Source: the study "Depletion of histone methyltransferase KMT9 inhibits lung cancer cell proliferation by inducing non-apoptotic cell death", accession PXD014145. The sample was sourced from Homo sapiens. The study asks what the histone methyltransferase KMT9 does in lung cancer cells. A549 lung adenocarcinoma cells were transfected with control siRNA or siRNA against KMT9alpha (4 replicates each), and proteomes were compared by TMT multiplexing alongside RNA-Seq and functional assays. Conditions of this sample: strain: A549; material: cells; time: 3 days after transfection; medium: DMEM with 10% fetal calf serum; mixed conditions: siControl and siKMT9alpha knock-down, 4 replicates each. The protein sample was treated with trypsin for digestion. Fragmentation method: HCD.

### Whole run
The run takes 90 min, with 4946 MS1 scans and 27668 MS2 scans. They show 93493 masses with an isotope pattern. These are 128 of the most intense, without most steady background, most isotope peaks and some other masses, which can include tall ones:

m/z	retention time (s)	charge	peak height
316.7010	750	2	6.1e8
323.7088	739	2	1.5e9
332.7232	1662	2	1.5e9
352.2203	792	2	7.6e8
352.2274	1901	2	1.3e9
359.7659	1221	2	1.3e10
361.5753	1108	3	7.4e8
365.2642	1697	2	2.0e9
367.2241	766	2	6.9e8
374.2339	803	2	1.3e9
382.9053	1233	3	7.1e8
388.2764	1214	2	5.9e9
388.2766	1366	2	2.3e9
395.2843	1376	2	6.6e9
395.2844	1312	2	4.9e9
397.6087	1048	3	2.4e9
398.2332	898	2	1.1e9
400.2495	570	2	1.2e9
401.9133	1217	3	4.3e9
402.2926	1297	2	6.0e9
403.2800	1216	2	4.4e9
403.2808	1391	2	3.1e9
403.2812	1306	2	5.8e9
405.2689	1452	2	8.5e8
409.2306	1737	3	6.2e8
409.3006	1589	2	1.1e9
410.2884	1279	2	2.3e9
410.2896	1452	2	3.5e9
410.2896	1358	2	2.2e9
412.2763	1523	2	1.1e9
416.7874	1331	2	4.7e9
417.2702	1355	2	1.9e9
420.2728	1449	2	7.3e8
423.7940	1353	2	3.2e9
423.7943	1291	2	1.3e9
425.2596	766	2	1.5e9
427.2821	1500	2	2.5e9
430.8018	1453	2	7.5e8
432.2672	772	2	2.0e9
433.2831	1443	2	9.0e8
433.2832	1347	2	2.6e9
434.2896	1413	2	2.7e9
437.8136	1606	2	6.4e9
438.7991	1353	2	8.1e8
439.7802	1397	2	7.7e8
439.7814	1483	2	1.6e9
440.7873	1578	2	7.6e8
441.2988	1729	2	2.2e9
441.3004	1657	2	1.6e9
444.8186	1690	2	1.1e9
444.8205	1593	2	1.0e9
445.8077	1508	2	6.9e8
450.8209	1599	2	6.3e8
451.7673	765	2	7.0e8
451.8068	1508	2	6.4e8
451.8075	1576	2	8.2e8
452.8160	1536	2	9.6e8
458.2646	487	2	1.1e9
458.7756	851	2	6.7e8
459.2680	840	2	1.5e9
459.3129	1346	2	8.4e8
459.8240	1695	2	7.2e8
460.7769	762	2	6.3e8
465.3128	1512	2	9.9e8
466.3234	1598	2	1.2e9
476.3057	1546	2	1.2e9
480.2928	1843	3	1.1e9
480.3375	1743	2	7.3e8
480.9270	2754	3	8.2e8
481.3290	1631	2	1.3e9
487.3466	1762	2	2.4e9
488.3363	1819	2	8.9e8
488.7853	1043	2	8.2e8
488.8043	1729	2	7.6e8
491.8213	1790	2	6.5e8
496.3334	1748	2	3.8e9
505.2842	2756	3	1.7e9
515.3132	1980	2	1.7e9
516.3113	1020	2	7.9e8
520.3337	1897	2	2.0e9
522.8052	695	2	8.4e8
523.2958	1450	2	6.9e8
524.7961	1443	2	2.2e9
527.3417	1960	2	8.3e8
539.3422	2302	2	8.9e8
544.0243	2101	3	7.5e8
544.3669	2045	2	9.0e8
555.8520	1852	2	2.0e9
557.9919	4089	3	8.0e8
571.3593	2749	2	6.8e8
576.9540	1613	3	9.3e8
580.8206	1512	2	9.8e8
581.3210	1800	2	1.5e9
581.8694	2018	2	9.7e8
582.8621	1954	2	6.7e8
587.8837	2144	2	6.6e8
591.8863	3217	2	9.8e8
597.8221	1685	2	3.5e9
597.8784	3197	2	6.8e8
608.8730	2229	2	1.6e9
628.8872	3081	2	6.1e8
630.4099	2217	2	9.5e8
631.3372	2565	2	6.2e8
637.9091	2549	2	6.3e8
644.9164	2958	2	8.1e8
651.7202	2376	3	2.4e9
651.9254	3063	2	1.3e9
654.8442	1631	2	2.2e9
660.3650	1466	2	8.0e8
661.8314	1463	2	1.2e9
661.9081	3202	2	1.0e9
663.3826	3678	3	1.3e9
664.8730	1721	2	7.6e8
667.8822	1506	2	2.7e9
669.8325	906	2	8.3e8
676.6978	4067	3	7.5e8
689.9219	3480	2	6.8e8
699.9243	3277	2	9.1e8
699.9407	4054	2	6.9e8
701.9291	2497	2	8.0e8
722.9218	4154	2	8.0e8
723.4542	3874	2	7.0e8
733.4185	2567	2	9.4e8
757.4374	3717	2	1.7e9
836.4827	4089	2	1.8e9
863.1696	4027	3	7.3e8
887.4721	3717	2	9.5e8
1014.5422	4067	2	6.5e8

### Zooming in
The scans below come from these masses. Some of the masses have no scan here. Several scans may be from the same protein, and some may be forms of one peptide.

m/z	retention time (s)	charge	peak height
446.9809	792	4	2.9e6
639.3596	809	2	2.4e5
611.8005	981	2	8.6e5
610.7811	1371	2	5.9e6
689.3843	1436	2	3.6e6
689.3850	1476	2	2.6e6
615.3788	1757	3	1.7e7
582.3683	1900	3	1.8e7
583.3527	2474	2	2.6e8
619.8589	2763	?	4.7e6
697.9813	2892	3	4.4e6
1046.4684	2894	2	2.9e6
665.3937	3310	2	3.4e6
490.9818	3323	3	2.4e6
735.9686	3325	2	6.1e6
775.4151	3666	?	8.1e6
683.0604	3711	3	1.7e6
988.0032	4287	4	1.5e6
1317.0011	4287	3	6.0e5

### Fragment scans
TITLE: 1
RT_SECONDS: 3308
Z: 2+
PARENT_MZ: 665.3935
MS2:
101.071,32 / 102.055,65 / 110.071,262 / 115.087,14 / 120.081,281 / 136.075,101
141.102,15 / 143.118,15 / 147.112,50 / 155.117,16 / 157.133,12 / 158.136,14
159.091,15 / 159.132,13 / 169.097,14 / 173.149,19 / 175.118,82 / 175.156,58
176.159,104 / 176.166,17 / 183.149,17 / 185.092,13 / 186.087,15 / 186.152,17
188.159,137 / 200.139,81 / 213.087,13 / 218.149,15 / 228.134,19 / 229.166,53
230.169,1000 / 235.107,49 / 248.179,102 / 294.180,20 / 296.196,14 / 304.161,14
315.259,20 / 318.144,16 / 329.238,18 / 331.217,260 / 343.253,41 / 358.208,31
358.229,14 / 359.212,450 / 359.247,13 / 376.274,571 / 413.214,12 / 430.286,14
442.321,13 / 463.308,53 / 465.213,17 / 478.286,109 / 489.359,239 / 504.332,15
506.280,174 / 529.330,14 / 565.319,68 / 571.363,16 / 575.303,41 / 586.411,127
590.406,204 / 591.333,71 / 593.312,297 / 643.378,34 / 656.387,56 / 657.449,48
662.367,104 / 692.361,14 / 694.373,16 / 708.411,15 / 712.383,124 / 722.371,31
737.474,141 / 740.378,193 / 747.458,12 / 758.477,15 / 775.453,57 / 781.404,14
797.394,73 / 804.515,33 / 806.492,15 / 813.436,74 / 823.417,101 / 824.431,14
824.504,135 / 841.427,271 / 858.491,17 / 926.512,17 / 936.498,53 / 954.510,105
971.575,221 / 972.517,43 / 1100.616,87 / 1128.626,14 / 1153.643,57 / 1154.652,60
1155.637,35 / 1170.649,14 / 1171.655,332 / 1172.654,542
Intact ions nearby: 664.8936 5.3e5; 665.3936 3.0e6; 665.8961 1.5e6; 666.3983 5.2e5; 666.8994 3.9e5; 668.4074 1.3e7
Ion assignments: 376.274 (y1+); 489.359 (y2+); 590.406 (y3+); 737.474 (y4+); 824.504 (y5+); 971.575 (y6+); 359.212 (b1+); 506.280 (b2+); 593.312 (b3+); 740.378 (b4+); 841.427 (b5+); 954.510 (b6+); 359.247 (y1-NH3+); 806.492 (y5-H2O+); 575.303 (b3-H2O+); 722.371 (b4-H2O+); 823.417 (b5-H2O+); 936.498 (b6-H2O+); 331.217 (a1+); 478.286 (a2+); 565.319 (a3+); 712.383 (a4+); 813.436 (a5+); 926.512 (a6+); 656.387 (precursor-H2O++); 235.107 (int FS); 102.055 (imm. E); 120.081 (imm. F); 230.169 (intact tag)
Rank 1: [+229.1629]-EFSFTLK[+229.1629] - 99%

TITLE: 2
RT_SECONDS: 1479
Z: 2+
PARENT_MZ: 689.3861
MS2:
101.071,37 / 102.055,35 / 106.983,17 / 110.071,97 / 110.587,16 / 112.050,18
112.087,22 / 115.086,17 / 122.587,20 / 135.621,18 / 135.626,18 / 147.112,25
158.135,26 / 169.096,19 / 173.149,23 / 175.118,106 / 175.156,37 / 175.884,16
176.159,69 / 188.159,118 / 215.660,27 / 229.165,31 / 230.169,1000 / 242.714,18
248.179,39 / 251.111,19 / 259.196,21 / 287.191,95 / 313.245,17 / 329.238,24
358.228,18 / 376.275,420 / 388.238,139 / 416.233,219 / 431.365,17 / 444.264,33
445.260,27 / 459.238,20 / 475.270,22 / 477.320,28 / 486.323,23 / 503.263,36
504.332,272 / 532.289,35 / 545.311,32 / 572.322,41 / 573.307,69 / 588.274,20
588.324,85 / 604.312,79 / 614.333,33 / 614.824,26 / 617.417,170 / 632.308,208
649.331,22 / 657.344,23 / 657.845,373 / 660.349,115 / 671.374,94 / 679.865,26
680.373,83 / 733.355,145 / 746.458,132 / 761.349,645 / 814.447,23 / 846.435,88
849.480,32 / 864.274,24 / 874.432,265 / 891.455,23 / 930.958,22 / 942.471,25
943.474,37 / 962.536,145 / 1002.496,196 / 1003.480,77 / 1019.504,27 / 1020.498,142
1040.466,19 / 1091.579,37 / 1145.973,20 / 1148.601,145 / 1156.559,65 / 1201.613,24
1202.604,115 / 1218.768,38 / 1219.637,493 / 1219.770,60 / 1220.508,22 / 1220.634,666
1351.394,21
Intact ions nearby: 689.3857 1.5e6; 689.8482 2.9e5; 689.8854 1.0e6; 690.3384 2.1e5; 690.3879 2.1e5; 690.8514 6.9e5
Ion assignments: 376.275 (y1+); 504.332 (y2+); 617.417 (y3+); 746.458 (y4+); 962.536 (y6+); 1091.579 (y7+); 287.191 (b1+); 416.233 (b2+); 503.263 (b3+); 632.308 (b4+); 761.349 (b5+); 874.432 (b6+); 1002.496 (b7+); 486.323 (y2-H2O+); 259.196 (a1+); 388.238 (a2+); 475.270 (a3+); 604.312 (a4+); 733.355 (a5+); 846.435 (a6+); 680.373 (precursor-H2O++); 101.071 (imm. Q); 102.055 (imm. E); 230.169 (intact tag)
Rank 1: [+229.1629]-GQ[+0.9840]SEEIQK[+229.1629] - 99%

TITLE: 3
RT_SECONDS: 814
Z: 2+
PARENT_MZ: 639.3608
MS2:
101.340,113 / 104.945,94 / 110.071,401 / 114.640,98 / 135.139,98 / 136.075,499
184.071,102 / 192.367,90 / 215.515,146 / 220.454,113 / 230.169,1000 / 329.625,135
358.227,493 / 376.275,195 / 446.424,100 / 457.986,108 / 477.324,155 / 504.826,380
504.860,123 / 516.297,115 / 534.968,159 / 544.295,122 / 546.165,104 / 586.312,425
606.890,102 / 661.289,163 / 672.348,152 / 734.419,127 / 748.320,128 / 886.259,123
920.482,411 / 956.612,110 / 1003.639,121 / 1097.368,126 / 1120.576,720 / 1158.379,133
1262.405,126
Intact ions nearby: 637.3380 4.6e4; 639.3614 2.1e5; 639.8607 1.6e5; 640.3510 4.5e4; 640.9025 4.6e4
Ion assignments: 376.275 (y1+); 477.324 (y2+); 734.419 (y4+); 920.482 (y6+); 358.227 (b1+); 544.295 (b3+); 672.348 (b4+); 516.297 (a3+); 230.169 (intact tag)
Rank 1: [+229.1629]-QGEQETK[+229.1629] - 80%; or another sequence or form - 20%

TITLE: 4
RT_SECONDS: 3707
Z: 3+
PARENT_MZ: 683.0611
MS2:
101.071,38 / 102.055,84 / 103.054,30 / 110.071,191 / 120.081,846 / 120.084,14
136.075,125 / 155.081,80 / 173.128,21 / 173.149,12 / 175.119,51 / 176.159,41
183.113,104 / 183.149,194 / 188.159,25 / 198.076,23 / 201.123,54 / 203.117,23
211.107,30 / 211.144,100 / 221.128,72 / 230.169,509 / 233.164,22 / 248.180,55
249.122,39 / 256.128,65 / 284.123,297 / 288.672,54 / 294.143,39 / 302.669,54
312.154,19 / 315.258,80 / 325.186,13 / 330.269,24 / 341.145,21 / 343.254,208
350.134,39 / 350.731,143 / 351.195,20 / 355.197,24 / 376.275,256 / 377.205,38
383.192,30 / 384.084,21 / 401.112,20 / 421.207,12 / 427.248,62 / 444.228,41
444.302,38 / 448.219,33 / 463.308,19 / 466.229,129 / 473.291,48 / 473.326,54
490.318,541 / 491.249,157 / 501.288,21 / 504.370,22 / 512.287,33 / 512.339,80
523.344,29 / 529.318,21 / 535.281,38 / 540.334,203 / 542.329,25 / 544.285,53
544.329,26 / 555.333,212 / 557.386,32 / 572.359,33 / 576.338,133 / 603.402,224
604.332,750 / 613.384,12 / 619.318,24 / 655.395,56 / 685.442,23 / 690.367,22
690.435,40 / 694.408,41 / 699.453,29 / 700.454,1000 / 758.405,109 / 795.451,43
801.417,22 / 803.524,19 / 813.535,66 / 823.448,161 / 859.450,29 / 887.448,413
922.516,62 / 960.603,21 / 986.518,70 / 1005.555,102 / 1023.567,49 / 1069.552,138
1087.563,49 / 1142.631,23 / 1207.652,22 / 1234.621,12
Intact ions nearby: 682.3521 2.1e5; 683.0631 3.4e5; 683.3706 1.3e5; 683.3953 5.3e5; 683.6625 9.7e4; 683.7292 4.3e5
Ion assignments: 376.275 (y1+); 490.318 (y2+); 603.402 (y3+); 700.454 (y4+); 350.731 (y4++); 813.535 (y5+); 960.603 (y6+); 377.205 (b1+); 491.249 (b2+); 604.332 (b3+); 758.405 (b5+); 887.448 (b6+); 986.518 (b7+); 1087.563 (b8+); 1234.621 (b9+); 473.291 (y2-NH3+); 427.248 (b2-CH4SO+); 540.334 (b3-CH4SO+); 694.408 (b5-CH4SO+); 823.448 (b6-CH4SO+); 922.516 (b7-CH4SO+); 1023.567 (b8-CH4SO+); 1069.552 (b8-H2O+); 576.338 (a3+); 859.450 (a6+); 155.081 (int PG); 173.128 (int VT-CO); 183.113 (int VT-H2O); 183.149 (int LP-CO); 201.123 (int VT); 211.144 (int LP); 221.128 (int TF-CO); 249.122 (int TF); 284.123 (int PGE); 325.186 (int NLP); 383.192 (int PGEV); 102.055 (imm. E); 120.081 (imm. F); 230.169 (intact tag)
Rank 1: [+229.1629]-M[+15.9949]NLPGEVTFLPLNK[+229.1629] - 99%

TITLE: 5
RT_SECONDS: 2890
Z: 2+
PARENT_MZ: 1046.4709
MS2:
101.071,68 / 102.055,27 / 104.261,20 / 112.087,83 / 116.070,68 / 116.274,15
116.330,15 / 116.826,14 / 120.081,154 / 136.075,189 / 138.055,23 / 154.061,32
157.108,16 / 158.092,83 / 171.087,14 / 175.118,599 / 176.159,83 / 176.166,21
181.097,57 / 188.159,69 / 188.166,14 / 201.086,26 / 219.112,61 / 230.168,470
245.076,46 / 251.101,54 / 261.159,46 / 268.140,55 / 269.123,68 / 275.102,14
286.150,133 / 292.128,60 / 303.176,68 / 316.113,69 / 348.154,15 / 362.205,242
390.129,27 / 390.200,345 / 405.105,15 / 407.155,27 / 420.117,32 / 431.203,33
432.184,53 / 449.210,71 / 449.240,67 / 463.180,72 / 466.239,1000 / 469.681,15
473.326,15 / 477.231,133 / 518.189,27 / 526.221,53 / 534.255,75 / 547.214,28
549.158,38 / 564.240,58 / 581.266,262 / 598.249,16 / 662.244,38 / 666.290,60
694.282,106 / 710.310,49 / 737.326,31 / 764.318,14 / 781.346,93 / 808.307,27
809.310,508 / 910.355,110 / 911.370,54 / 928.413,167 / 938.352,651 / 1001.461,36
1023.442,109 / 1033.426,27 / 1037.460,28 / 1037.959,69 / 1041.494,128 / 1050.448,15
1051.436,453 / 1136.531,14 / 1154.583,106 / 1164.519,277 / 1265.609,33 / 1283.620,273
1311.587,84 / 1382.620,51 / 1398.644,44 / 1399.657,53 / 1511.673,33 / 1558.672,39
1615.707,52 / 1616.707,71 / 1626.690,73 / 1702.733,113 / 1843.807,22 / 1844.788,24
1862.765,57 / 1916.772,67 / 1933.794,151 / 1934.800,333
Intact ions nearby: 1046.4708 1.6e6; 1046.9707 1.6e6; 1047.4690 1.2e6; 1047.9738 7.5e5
Ion assignments: 175.118 (y1+); 303.176 (y2+); 466.239 (y3+); 581.266 (y4+); 710.310 (y5+); 781.346 (y6+); 928.413 (y7+); 1041.494 (y8+); 1154.583 (y9+); 1283.620 (y10+); 1398.644 (y11+); 1558.672 (y12+); 1615.707 (y13+); 1702.733 (y14+); 390.200 (b1+); 477.231 (b2+); 534.255 (b3+); 694.282 (b4+); 809.310 (b5+); 938.352 (b6+); 1051.436 (b7+); 1164.519 (b8+); 1311.587 (b9+); 1382.620 (b10+); 1511.673 (b11+); 1626.690 (b12+); 157.108 (y1-H2O+); 158.092 (y1-NH3+); 286.150 (y2-NH3+); 449.210 (y3-NH3+); 564.240 (y4-NH3+); 764.318 (y6-NH3+); 1265.609 (y10-H2O+); 1033.426 (b7-H2O+); 362.205 (a1+); 449.240 (a2+); 666.290 (a4+); 910.355 (a6+); 1023.442 (a7+); 1136.531 (a8+); 1037.460 (precursor-H2O++); 1037.959 (precursor-NH3++); 201.086 (int AE); 219.112 (int FA); 245.076 (int DE); 261.159 (int IF); 292.128 (int YQ); 316.113 (int AED); 348.154 (int FAE); 405.105 (int C[+57.0215]DE); 407.155 (int DYQ); 420.117 (int SGC[+57.0215]D); 463.180 (int FAED); 518.189 (int C[+57.0215]DEI); 101.071 (imm. Q); 102.055 (imm. E); 112.087 (imm. R-NH3); 120.081 (imm. F); 136.075 (imm. Y); 230.168 (intact tag); 1399.657 (y11+ isotope); 1616.707 (y13+ isotope)
Rank 1: [+229.1629]-C[+57.0215]SGC[+57.0215]DEIIFAEDYQR - 99%

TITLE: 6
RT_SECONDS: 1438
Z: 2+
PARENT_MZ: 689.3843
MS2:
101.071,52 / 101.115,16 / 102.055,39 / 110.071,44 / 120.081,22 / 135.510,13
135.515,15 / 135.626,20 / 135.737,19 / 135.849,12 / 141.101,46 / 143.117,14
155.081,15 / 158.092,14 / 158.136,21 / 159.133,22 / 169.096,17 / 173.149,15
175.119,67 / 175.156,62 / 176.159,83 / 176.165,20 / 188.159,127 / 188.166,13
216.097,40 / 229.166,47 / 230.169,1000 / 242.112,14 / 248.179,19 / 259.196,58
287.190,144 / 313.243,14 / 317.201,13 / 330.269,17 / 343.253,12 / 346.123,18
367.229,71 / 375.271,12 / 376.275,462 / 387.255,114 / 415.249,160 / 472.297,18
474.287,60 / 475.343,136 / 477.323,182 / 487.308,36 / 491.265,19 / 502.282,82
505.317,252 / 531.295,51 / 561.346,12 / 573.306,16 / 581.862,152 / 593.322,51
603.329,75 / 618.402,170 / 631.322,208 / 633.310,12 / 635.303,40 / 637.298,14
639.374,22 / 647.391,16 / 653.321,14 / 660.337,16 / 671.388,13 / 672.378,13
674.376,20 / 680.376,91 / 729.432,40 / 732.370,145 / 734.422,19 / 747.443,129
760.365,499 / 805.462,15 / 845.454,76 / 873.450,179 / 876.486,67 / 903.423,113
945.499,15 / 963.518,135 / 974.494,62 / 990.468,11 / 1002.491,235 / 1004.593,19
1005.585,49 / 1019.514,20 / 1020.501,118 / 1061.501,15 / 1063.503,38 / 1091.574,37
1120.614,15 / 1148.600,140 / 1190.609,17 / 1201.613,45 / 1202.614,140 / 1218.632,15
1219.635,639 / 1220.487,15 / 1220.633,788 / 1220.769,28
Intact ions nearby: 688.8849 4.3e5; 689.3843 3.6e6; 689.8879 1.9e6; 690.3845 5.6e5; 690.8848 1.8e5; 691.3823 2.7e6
The same precursor as scan 2. A modification may sit on another residue here, which would move the fragments between the two sites. Shared peaks include that scan's b1+, b7+, y1+ and y7+.
Ion assignments: 376.275 (y1+); 505.317 (y2+); 618.402 (y3+); 747.443 (y4+); 876.486 (y5+); 963.518 (y6+); 1091.574 (y7+); 287.190 (b1+); 415.249 (b2+); 502.282 (b3+); 631.322 (b4+); 760.365 (b5+); 873.450 (b6+); 1002.491 (b7+); 487.308 (y2-H2O+); 729.432 (y4-H2O+); 945.499 (y6-H2O+); 259.196 (a1+); 387.255 (a2+); 474.287 (a3+); 603.329 (a4+); 732.370 (a5+); 845.454 (a6+); 974.494 (a7+); 680.376 (precursor-H2O++); 346.123 (int SEE); 101.071 (imm. Q); 102.055 (imm. E); 230.169 (intact tag)
Rank 1: [+229.1629]-GQSEEIQ[+0.9840]K[+229.1629] - 99%

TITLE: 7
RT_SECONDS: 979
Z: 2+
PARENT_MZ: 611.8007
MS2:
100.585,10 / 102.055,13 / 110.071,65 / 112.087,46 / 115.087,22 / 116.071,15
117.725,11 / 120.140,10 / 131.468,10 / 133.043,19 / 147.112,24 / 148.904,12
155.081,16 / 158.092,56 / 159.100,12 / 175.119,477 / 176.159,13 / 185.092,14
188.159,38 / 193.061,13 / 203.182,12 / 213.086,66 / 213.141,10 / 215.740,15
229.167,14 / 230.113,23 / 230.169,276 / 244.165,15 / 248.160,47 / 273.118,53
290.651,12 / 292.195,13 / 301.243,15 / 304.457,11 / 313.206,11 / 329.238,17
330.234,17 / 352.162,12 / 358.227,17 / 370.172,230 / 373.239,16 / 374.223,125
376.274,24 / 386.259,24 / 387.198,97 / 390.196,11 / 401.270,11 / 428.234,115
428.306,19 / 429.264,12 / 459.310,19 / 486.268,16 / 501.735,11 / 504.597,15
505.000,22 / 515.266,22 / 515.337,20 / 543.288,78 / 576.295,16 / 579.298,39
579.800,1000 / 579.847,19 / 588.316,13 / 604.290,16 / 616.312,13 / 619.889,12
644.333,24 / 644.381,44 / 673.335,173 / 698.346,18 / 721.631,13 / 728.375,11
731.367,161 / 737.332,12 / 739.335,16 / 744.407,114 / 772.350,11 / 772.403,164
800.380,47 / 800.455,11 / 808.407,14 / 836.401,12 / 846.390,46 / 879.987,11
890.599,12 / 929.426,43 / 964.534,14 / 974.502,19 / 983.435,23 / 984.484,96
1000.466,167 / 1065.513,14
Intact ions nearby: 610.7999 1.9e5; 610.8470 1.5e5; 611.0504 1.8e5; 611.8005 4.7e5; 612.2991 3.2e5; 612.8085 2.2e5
Ion assignments: 175.119 (y1+); 387.198 (y3+); 486.268 (y4+); 543.288 (y5+); 644.333 (y6+); 731.367 (y7+); 846.390 (y8+); 737.332 (b5+); 836.401 (b6+); 158.092 (y1-NH3+); 273.118 (y2-NH3+); 370.172 (y3-NH3+); 428.234 (b2-CH4SO+); 515.266 (b3-CH4SO+); 616.312 (b4-CH4SO+); 673.335 (b5-CH4SO+); 772.403 (b6-CH4SO+); 984.484 (b8-CH4SO+); 808.407 (a6+); 579.800 (precursor-CH4SO++); 112.087 (imm. R-NH3); 230.169 (intact tag)
Rank 1: [+229.1629]-M[+15.9949]DSTGVPDR - 99%

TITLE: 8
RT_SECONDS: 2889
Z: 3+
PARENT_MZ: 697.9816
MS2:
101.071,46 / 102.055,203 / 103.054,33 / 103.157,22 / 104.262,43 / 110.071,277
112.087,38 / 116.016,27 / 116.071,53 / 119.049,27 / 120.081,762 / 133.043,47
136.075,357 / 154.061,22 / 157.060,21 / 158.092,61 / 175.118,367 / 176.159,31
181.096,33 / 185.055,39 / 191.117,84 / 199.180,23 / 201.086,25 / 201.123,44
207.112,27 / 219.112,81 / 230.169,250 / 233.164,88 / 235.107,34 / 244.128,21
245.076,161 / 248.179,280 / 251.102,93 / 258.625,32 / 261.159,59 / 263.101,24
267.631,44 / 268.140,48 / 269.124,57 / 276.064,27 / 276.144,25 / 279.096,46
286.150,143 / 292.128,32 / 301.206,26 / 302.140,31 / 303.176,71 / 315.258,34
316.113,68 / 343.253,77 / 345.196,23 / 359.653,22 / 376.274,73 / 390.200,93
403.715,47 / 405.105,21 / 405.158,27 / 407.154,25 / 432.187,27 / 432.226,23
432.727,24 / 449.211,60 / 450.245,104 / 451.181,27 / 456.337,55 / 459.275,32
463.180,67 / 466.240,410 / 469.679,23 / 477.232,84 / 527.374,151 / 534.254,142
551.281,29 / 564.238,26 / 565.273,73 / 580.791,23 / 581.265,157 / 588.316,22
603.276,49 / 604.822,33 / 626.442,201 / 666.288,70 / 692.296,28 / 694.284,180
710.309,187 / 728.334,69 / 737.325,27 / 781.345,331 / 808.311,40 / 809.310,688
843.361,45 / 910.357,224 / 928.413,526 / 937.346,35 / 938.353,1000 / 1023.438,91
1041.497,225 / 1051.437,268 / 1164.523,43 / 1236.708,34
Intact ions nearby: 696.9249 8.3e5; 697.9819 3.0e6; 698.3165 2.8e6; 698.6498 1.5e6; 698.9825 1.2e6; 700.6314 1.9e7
Same neutral mass as scan 5, at another charge and at about the same time. The peaks in common include scan 5's y1+, y2+, y3+, y4+, y5+, y6+, y7+ and y8+.
Ion assignments: 175.118 (y1+); 303.176 (y2+); 466.240 (y3+); 581.265 (y4+); 710.309 (y5+); 781.345 (y6+); 928.413 (y7+); 1041.497 (y8+); 390.200 (b1+); 477.232 (b2+); 534.254 (b3+); 694.284 (b4+); 809.310 (b5+); 938.353 (b6+); 1051.437 (b7+); 1164.523 (b8+); 158.092 (y1-NH3+); 286.150 (y2-NH3+); 449.211 (y3-NH3+); 564.238 (y4-NH3+); 843.361 (y14-NH3++); 666.288 (a4+); 910.357 (a6+); 1023.438 (a7+); 191.117 (int FA-CO); 201.086 (int AE); 219.112 (int FA); 233.164 (int IF-CO); 245.076 (int DE); 251.102 (int DY-CO); 261.159 (int IF); 276.064 (int C[+57.0215]D); 279.096 (int DY); 292.128 (int YQ); 316.113 (int AED); 405.105 (int C[+57.0215]DE); 407.154 (int DYQ); 463.180 (int FAED); 101.071 (imm. Q); 102.055 (imm. E); 112.087 (imm. R-NH3); 120.081 (imm. F); 133.043 (imm. C(cam)); 136.075 (imm. Y); 230.169 (intact tag)
Rank 1: [+229.1629]-C[+57.0215]SGC[+57.0215]DEIIFAEDYQR - 99%

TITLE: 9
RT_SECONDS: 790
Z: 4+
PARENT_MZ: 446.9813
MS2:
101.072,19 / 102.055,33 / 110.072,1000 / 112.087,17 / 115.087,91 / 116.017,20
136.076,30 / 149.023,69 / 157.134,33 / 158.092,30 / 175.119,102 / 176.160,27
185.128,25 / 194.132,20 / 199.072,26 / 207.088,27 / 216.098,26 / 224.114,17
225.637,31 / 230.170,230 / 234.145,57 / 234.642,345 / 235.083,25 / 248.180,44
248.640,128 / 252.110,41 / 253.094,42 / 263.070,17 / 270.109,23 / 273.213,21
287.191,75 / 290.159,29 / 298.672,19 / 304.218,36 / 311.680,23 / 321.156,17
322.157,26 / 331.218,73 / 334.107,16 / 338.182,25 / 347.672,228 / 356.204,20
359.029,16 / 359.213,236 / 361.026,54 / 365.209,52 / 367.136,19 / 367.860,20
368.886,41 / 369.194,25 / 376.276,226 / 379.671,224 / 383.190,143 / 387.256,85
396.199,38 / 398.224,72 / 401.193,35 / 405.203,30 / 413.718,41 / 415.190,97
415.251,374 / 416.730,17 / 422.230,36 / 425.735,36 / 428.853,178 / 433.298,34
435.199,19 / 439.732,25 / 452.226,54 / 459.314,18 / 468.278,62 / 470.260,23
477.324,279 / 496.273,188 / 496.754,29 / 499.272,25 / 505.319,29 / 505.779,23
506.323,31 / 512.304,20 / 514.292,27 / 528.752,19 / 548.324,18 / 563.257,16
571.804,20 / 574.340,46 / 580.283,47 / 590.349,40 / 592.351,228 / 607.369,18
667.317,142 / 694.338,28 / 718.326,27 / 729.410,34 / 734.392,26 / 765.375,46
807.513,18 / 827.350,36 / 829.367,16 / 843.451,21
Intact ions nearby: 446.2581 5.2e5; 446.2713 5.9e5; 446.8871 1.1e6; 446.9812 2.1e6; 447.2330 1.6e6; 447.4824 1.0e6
Ion assignments: 376.276 (y1+); 477.324 (y2+); 592.351 (y3+); 729.410 (y4+); 365.209 (y4++); 843.451 (y5+); 422.230 (y5++); 514.292 (y7++); 571.804 (y8++); 359.213 (b1+); 496.273 (b2+); 248.640 (b2++); 322.157 (b3++); 379.671 (b4++); 829.367 (b5+); 415.190 (b5++); 528.752 (b7++); 459.314 (y2-H2O+); 574.340 (y3-H2O+); 356.204 (y4-H2O++); 413.718 (y5-NH3++); 470.260 (y6-NH3++); 505.779 (y7-NH3++); 694.338 (b4-CH4SO+); 765.375 (b5-CH4SO+); 331.218 (a1+); 468.278 (a2+); 157.134 (int AI-CO); 185.128 (int AI); 224.114 (int NH-CO); 252.110 (int NH); 253.094 (int HD); 263.070 (int M[+15.9949]D); 334.107 (int M[+15.9949]DA); 367.136 (int NHD); 102.055 (imm. E); 110.072 (imm. H); 230.170 (intact tag)
Rank 1: [+229.1629]-EHM[+15.9949]DAINHDTK[+229.1629] - 99%

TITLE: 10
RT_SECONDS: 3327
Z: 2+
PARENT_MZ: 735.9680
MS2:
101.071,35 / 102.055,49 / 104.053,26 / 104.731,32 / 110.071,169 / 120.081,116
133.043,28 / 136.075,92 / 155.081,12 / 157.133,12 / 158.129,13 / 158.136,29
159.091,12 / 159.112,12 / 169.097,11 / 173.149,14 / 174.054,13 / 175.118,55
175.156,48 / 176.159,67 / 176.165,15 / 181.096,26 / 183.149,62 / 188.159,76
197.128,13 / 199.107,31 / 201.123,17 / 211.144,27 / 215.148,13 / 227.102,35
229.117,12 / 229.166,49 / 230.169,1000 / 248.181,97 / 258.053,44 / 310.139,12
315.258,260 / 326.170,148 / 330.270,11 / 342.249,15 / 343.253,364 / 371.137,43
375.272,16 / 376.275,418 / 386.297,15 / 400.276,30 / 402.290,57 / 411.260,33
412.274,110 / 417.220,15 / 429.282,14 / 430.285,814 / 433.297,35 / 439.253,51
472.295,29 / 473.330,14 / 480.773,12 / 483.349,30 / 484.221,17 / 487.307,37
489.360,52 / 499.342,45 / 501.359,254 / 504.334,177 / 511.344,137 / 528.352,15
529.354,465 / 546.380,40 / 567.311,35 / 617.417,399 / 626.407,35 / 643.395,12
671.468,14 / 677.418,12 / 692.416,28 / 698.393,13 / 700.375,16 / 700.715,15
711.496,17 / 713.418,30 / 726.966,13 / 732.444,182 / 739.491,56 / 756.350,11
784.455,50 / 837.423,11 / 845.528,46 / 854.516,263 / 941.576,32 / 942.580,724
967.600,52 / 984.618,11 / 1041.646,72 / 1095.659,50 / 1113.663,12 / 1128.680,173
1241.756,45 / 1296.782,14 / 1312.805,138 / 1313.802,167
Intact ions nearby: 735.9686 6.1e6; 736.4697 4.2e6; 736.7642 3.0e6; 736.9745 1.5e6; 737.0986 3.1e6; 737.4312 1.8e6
Ion assignments: 376.275 (y1+); 504.334 (y2+); 617.417 (y3+); 732.444 (y4+); 845.528 (y5+); 942.580 (y6+); 1041.646 (y7+); 1128.680 (y8+); 343.253 (b1+); 430.285 (b2+); 529.354 (b3+); 626.407 (b4+); 739.491 (b5+); 854.516 (b6+); 967.600 (b7+); 1095.659 (b8+); 487.307 (y2-NH3+); 412.274 (b2-H2O+); 511.344 (b3-H2O+); 315.258 (a1+); 402.290 (a2+); 501.359 (a3+); 711.496 (a5+); 726.966 (precursor-H2O++); 183.149 (int PI-CO); 197.128 (int VP); 201.123 (int ID-CO); 211.144 (int PI); 229.117 (int ID); 326.170 (int PID); 439.253 (int PIDL); 567.311 (int PIDLQ); 101.071 (imm. Q); 230.169 (intact tag)
Rank 1: [+229.1629]-ISVPIDLQK[+229.1629] - 99%

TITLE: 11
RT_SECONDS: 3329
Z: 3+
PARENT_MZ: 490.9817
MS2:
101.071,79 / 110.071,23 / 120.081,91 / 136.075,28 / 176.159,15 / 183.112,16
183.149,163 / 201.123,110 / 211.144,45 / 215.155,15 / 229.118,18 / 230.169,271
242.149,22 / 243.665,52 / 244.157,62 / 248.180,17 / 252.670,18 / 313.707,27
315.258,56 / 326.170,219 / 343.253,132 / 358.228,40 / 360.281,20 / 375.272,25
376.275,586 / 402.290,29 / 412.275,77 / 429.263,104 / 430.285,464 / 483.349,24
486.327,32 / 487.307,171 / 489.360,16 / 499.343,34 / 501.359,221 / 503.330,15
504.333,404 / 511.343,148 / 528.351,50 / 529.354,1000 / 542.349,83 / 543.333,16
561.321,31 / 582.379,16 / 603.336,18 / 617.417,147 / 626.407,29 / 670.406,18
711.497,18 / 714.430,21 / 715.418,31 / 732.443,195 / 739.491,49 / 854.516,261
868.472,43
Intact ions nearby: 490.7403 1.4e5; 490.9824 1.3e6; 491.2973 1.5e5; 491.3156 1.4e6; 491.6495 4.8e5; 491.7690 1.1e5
Same neutral mass as scan 10, in a different charge state and at about the same time. Shared peaks include scan 10's b3+, b4+, b5+, b6+, y1+, y2+, y3+ and y4+.
Ion assignments: 376.275 (y1+); 504.333 (y2+); 252.670 (y2++); 617.417 (y3+); 732.443 (y4+); 343.253 (b1+); 430.285 (b2+); 529.354 (b3+); 626.407 (b4+); 739.491 (b5+); 854.516 (b6+); 487.307 (y2-NH3+); 244.157 (y2-NH3++); 714.430 (y4-H2O+); 715.418 (y4-NH3+); 412.275 (b2-H2O+); 511.343 (b3-H2O+); 315.258 (a1+); 402.290 (a2+); 501.359 (a3+); 711.497 (a5+); 183.149 (int PI-CO); 201.123 (int ID-CO); 211.144 (int PI); 229.118 (int ID); 242.149 (int LQ); 326.170 (int PID); 101.071 (imm. Q); 230.169 (intact tag)
Rank 1: [+229.1629]-ISVPIDLQK[+229.1629] - 99%

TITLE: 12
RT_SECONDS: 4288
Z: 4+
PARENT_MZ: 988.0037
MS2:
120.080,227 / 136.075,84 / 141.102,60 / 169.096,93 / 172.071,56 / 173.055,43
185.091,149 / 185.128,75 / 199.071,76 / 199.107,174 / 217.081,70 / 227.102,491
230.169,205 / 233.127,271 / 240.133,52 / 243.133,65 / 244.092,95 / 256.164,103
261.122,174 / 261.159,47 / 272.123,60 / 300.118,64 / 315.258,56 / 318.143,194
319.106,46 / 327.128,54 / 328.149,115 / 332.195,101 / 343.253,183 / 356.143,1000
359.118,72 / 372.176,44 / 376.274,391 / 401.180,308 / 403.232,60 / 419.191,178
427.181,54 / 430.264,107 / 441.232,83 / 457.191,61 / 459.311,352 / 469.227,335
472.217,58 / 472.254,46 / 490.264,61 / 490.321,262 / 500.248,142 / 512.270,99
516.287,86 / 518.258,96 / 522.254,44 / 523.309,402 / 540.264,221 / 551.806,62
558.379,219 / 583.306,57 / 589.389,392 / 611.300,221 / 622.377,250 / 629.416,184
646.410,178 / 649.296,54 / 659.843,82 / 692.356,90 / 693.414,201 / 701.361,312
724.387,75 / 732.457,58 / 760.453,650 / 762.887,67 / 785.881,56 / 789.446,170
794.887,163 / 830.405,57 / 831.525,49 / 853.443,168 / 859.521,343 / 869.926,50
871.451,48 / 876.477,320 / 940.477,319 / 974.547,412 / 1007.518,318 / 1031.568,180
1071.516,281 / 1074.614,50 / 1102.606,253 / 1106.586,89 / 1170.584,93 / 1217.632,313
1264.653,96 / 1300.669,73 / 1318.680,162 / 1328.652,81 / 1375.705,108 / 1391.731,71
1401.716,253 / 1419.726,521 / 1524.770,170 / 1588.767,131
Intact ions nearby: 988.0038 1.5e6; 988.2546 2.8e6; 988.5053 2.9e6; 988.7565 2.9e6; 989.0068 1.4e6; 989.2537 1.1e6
Ion assignments: 376.274 (y1+); 523.309 (y2+); 622.377 (y3+); 693.414 (y4+); 853.443 (y5+); 940.477 (y6+); 1071.516 (y7+); 1170.584 (y8+); 1328.652 (y10+); 1588.767 (y12+); 794.887 (y12++); 830.405 (y13++); 343.253 (b1+); 490.321 (b2+); 589.389 (b3+); 646.410 (b4+); 760.453 (b5+); 859.521 (b6+); 974.547 (b7+); 1031.568 (b8+); 1102.606 (b9+); 1217.632 (b10+); 1318.680 (b11+); 1419.726 (b12+); 459.311 (y2-CH4SO+); 558.379 (y3-CH4SO+); 629.416 (y4-CH4SO+); 789.446 (y5-CH4SO+); 876.477 (y6-CH4SO+); 1007.518 (y7-CH4SO+); 1106.586 (y8-CH4SO+); 1264.653 (y10-CH4SO+); 1524.770 (y12-CH4SO+); 762.887 (y12-CH4SO++); 785.881 (y12-H2O++); 1300.669 (b11-H2O+); 1401.716 (b12-H2O+); 315.258 (a1+); 732.457 (a5+); 831.525 (a6+); 1074.614 (a9+); 1391.731 (a12+); 141.102 (int AP-CO); 169.096 (int AP); 172.071 (int GN); 173.055 (int DG); 185.128 (int LA); 199.071 (int DT-H2O); 199.107 (int TP); 217.081 (int DT); 227.102 (int PE); 233.127 (int PY-CO); 243.133 (int EL); 244.092 (int DGA); 256.164 (int LAA); 261.122 (int PY); 261.159 (int LF); 272.123 (int VDG); 318.143 (int PYG); 319.106 (int SC[+57.0215]A); 328.149 (int TPE); 332.195 (int ALF); 356.143 (int PEE); 359.118 (int DGAD); 372.176 (int EEL); 403.232 (int AALF); 419.191 (int PYGT); 457.191 (int TPEE); 469.227 (int PEEL); 518.258 (int PYGTV); 540.264 (int PEELA); 611.300 (int PEELAA); 649.296 (int PYGTVM); 120.080 (imm. F); 136.075 (imm. Y); 230.169 (intact tag)
Rank 1: [+229.1629]-IFVGNVDGADTTPEELAALFAPYGTVMSC[+57.0215]AVM[+15.9949]K[+229.1629] - 99%

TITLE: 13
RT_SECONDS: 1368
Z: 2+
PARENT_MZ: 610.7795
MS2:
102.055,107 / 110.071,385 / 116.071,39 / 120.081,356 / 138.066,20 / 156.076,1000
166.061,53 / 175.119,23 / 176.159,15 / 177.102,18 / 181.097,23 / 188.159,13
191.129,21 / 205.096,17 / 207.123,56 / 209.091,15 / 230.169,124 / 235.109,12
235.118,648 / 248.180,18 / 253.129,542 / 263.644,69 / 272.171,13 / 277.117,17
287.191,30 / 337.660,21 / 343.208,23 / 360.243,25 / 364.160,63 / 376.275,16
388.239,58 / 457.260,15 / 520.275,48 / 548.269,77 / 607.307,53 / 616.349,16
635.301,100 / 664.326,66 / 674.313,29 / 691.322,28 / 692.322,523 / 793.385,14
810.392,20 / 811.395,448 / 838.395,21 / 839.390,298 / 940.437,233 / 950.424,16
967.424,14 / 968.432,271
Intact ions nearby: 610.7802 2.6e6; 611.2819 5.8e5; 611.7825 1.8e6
Ion assignments: 156.076 (y1+); 253.129 (y2+); 287.191 (b1+); 388.239 (b2+); 548.269 (b3+); 635.301 (b4+); 692.322 (b5+); 839.390 (b6+); 968.432 (b7+); 138.066 (y1-H2O+); 235.118 (y2-H2O+); 364.160 (y3-H2O+); 674.313 (b5-H2O+); 950.424 (b7-H2O+); 360.243 (a2+); 520.275 (a3+); 607.307 (a4+); 664.326 (a5+); 811.395 (a6+); 940.437 (a7+); 177.102 (int GF-CO); 205.096 (int GF); 277.117 (int FE); 102.055 (imm. E); 110.071 (imm. H); 120.081 (imm. F); 230.169 (intact tag)
Rank 1: [+229.1629]-GTC[+57.0215]SGFEPH - 99%

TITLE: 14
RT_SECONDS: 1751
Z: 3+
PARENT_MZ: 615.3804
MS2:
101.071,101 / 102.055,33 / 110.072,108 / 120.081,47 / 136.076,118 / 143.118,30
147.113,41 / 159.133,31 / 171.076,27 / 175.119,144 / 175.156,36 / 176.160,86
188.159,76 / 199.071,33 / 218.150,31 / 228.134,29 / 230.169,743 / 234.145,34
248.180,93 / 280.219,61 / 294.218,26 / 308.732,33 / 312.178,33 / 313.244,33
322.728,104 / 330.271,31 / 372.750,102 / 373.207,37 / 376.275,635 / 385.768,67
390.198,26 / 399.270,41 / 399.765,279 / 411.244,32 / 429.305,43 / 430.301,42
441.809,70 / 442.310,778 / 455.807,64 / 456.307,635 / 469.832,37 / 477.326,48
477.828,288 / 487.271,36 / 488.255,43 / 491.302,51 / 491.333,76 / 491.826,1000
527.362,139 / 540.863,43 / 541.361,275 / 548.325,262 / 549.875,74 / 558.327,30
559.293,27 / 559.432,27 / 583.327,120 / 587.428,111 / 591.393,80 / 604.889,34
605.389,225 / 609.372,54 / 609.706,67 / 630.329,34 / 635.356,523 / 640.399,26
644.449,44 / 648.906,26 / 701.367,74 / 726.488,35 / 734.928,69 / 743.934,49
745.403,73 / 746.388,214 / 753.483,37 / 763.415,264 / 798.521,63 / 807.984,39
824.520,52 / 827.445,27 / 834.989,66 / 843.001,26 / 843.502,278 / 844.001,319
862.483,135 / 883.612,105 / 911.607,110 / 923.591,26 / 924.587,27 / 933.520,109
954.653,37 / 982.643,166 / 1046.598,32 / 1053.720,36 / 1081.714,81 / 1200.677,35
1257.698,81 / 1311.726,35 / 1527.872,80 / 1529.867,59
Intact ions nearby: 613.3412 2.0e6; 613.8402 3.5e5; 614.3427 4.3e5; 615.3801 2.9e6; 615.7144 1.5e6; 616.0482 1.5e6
Ion assignments: 376.275 (y1+); 491.302 (y2+); 548.325 (y3+); 635.356 (y4+); 763.415 (y5+); 862.483 (y6+); 933.520 (y7+); 1046.598 (y8+); 1200.677 (y10+); 1257.698 (y11+); 587.428 (b1+); 294.218 (b1++); 644.449 (b2+); 322.728 (b2++); 798.521 (b4+); 399.765 (b4++); 911.607 (b5+); 456.307 (b5++); 982.643 (b6+); 491.826 (b6++); 1081.714 (b7+); 541.361 (b7++); 605.389 (b8++); 648.906 (b9++); 734.928 (b11++); 745.403 (y5-H2O+); 746.388 (y5-NH3+); 373.207 (y5-H2O++); 559.432 (a1+); 883.612 (a5+); 954.653 (a6+); 1053.720 (a7+); 609.372 (precursor-H2O+++); 609.706 (precursor-NH3+++); 228.134 (int VQ); 101.071 (imm. Q); 230.169 (intact tag)
Rank 1: [+229.1629]-K[+229.1629]GPGLAVQSGDK[+229.1629] - 99%

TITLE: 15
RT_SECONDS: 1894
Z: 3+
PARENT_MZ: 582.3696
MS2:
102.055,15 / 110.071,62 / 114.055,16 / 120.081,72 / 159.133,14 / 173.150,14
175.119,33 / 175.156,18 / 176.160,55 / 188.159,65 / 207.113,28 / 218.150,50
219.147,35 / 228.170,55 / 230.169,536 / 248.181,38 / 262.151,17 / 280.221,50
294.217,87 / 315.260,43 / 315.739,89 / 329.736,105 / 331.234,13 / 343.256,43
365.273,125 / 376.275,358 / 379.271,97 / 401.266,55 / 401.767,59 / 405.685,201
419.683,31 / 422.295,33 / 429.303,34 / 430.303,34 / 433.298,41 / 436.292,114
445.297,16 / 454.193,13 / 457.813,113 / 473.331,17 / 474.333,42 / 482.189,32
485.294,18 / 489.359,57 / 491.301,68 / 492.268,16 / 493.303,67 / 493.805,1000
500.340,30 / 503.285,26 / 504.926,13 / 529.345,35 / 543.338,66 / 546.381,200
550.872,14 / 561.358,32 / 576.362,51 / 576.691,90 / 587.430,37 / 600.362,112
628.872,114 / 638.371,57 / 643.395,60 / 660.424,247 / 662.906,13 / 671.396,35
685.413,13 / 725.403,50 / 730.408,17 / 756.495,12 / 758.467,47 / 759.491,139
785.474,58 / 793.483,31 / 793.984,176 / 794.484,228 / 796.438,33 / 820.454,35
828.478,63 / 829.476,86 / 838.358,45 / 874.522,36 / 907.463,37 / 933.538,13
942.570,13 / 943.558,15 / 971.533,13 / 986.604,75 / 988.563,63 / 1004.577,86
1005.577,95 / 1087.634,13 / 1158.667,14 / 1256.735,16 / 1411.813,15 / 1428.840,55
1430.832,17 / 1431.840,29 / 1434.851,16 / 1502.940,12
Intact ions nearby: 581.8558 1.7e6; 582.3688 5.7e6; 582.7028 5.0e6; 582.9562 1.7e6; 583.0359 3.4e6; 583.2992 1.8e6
Ion assignments: 376.275 (y1+); 489.359 (y2+); 546.381 (y3+); 660.424 (y4+); 759.491 (y5+); 874.522 (y6+); 988.563 (y7+); 1087.634 (y8+); 1158.667 (y9+); 587.430 (b1+); 294.217 (b1++); 329.736 (b2++); 379.271 (b3++); 436.292 (b4++); 986.604 (b5+); 493.805 (b5++); 543.338 (b6++); 600.362 (b7++); 1256.735 (b8+); 628.872 (b8++); 685.413 (b9++); 643.395 (y4-NH3+); 971.533 (y7-NH3+); 485.294 (b5-NH3++); 576.362 (precursor-H2O+++); 576.691 (precursor-NH3+++); 230.169 (intact tag)
Rank 1: [+229.1629]-K[+229.1629]AVNDVNGLK[+229.1629] - 99%

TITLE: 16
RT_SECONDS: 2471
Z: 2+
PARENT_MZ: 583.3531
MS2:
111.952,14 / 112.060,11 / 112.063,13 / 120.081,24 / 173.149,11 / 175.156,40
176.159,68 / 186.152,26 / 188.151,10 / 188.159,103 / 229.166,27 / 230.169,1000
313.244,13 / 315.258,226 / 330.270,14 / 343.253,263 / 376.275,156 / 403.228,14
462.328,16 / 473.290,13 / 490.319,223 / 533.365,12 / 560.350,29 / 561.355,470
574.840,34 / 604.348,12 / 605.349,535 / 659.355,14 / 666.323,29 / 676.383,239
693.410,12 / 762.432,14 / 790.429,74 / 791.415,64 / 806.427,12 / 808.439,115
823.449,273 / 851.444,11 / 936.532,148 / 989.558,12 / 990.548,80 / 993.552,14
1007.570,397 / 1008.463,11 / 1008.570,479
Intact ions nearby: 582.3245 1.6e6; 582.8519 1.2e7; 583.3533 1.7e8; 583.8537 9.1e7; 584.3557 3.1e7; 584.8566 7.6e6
Ion assignments: no assignments
Rank 1: unknown

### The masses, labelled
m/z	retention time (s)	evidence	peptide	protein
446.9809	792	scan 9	[+229.1629]-EHM[+15.9949]DAINHDTK[+229.1629]	SMC3
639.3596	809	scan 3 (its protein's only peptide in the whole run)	[+229.1629]-QGEQETK[+229.1629] (uncertain)	ATAT1, if the peptide is right (rests on one peptide)
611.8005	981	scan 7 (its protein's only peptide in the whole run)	[+229.1629]-M[+15.9949]DSTGVPDR	ADCY5 (or a close relative) (rests on one peptide)
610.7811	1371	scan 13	[+229.1629]-GTC[+57.0215]SGFEPH	LMCD1
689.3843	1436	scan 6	[+229.1629]-GQSEEIQ[+0.9840]K[+229.1629]	RPL24
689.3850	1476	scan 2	[+229.1629]-GQ[+0.9840]SEEIQK[+229.1629]	RPL24
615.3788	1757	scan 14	[+229.1629]-K[+229.1629]GPGLAVQSGDK[+229.1629]	RBM14
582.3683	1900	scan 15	[+229.1629]-K[+229.1629]AVNDVNGLK[+229.1629]	EBNA1BP2
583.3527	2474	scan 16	unlabelled	-
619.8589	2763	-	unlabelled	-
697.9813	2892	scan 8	[+229.1629]-C[+57.0215]SGC[+57.0215]DEIIFAEDYQR	LMCD1
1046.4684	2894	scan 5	[+229.1629]-C[+57.0215]SGC[+57.0215]DEIIFAEDYQR	LMCD1
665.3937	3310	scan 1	[+229.1629]-EFSFTLK[+229.1629]	PRIM1
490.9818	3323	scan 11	[+229.1629]-ISVPIDLQK[+229.1629]	PRIM1
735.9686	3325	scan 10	[+229.1629]-ISVPIDLQK[+229.1629]	PRIM1
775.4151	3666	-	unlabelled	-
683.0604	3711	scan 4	[+229.1629]-M[+15.9949]NLPGEVTFLPLNK[+229.1629]	SMC3
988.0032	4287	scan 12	[+229.1629]-IFVGNVDGADTTPEELAALFAPYGTVMSC[+57.0215]AVM[+15.9949]K[+229.1629]	RBM14
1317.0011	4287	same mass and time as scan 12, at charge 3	[+229.1629]-IFVGNVDGADTTPEELAALFAPYGTVMSC[+57.0215]AVM[+15.9949]K[+229.1629]	RBM14

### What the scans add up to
- Scans 1, 10 and 11: 2 peptides of DNA primase small subunit (PRIM1, P49642). These scans cover residues 44-50 and 330-338 of its 420 residues.
- Scans 4 and 9: 2 peptides of Structural maintenance of chromosomes protein 3 (SMC3, Q9UQE7). These scans cover residues 579-592 and 910-920 of its 1217 residues.
- Scans 5, 8 and 13: 2 peptides of LIM and cysteine-rich domains protein 1 (LMCD1, Q9NZU5). These scans cover residues 33-41 and 308-322 of its 365 residues.
- Scans 12 and 14: 2 peptides of RNA-binding protein 14 (RBM14, Q96PK6). These scans cover residues 3-35 and 153-164 of its 669 residues.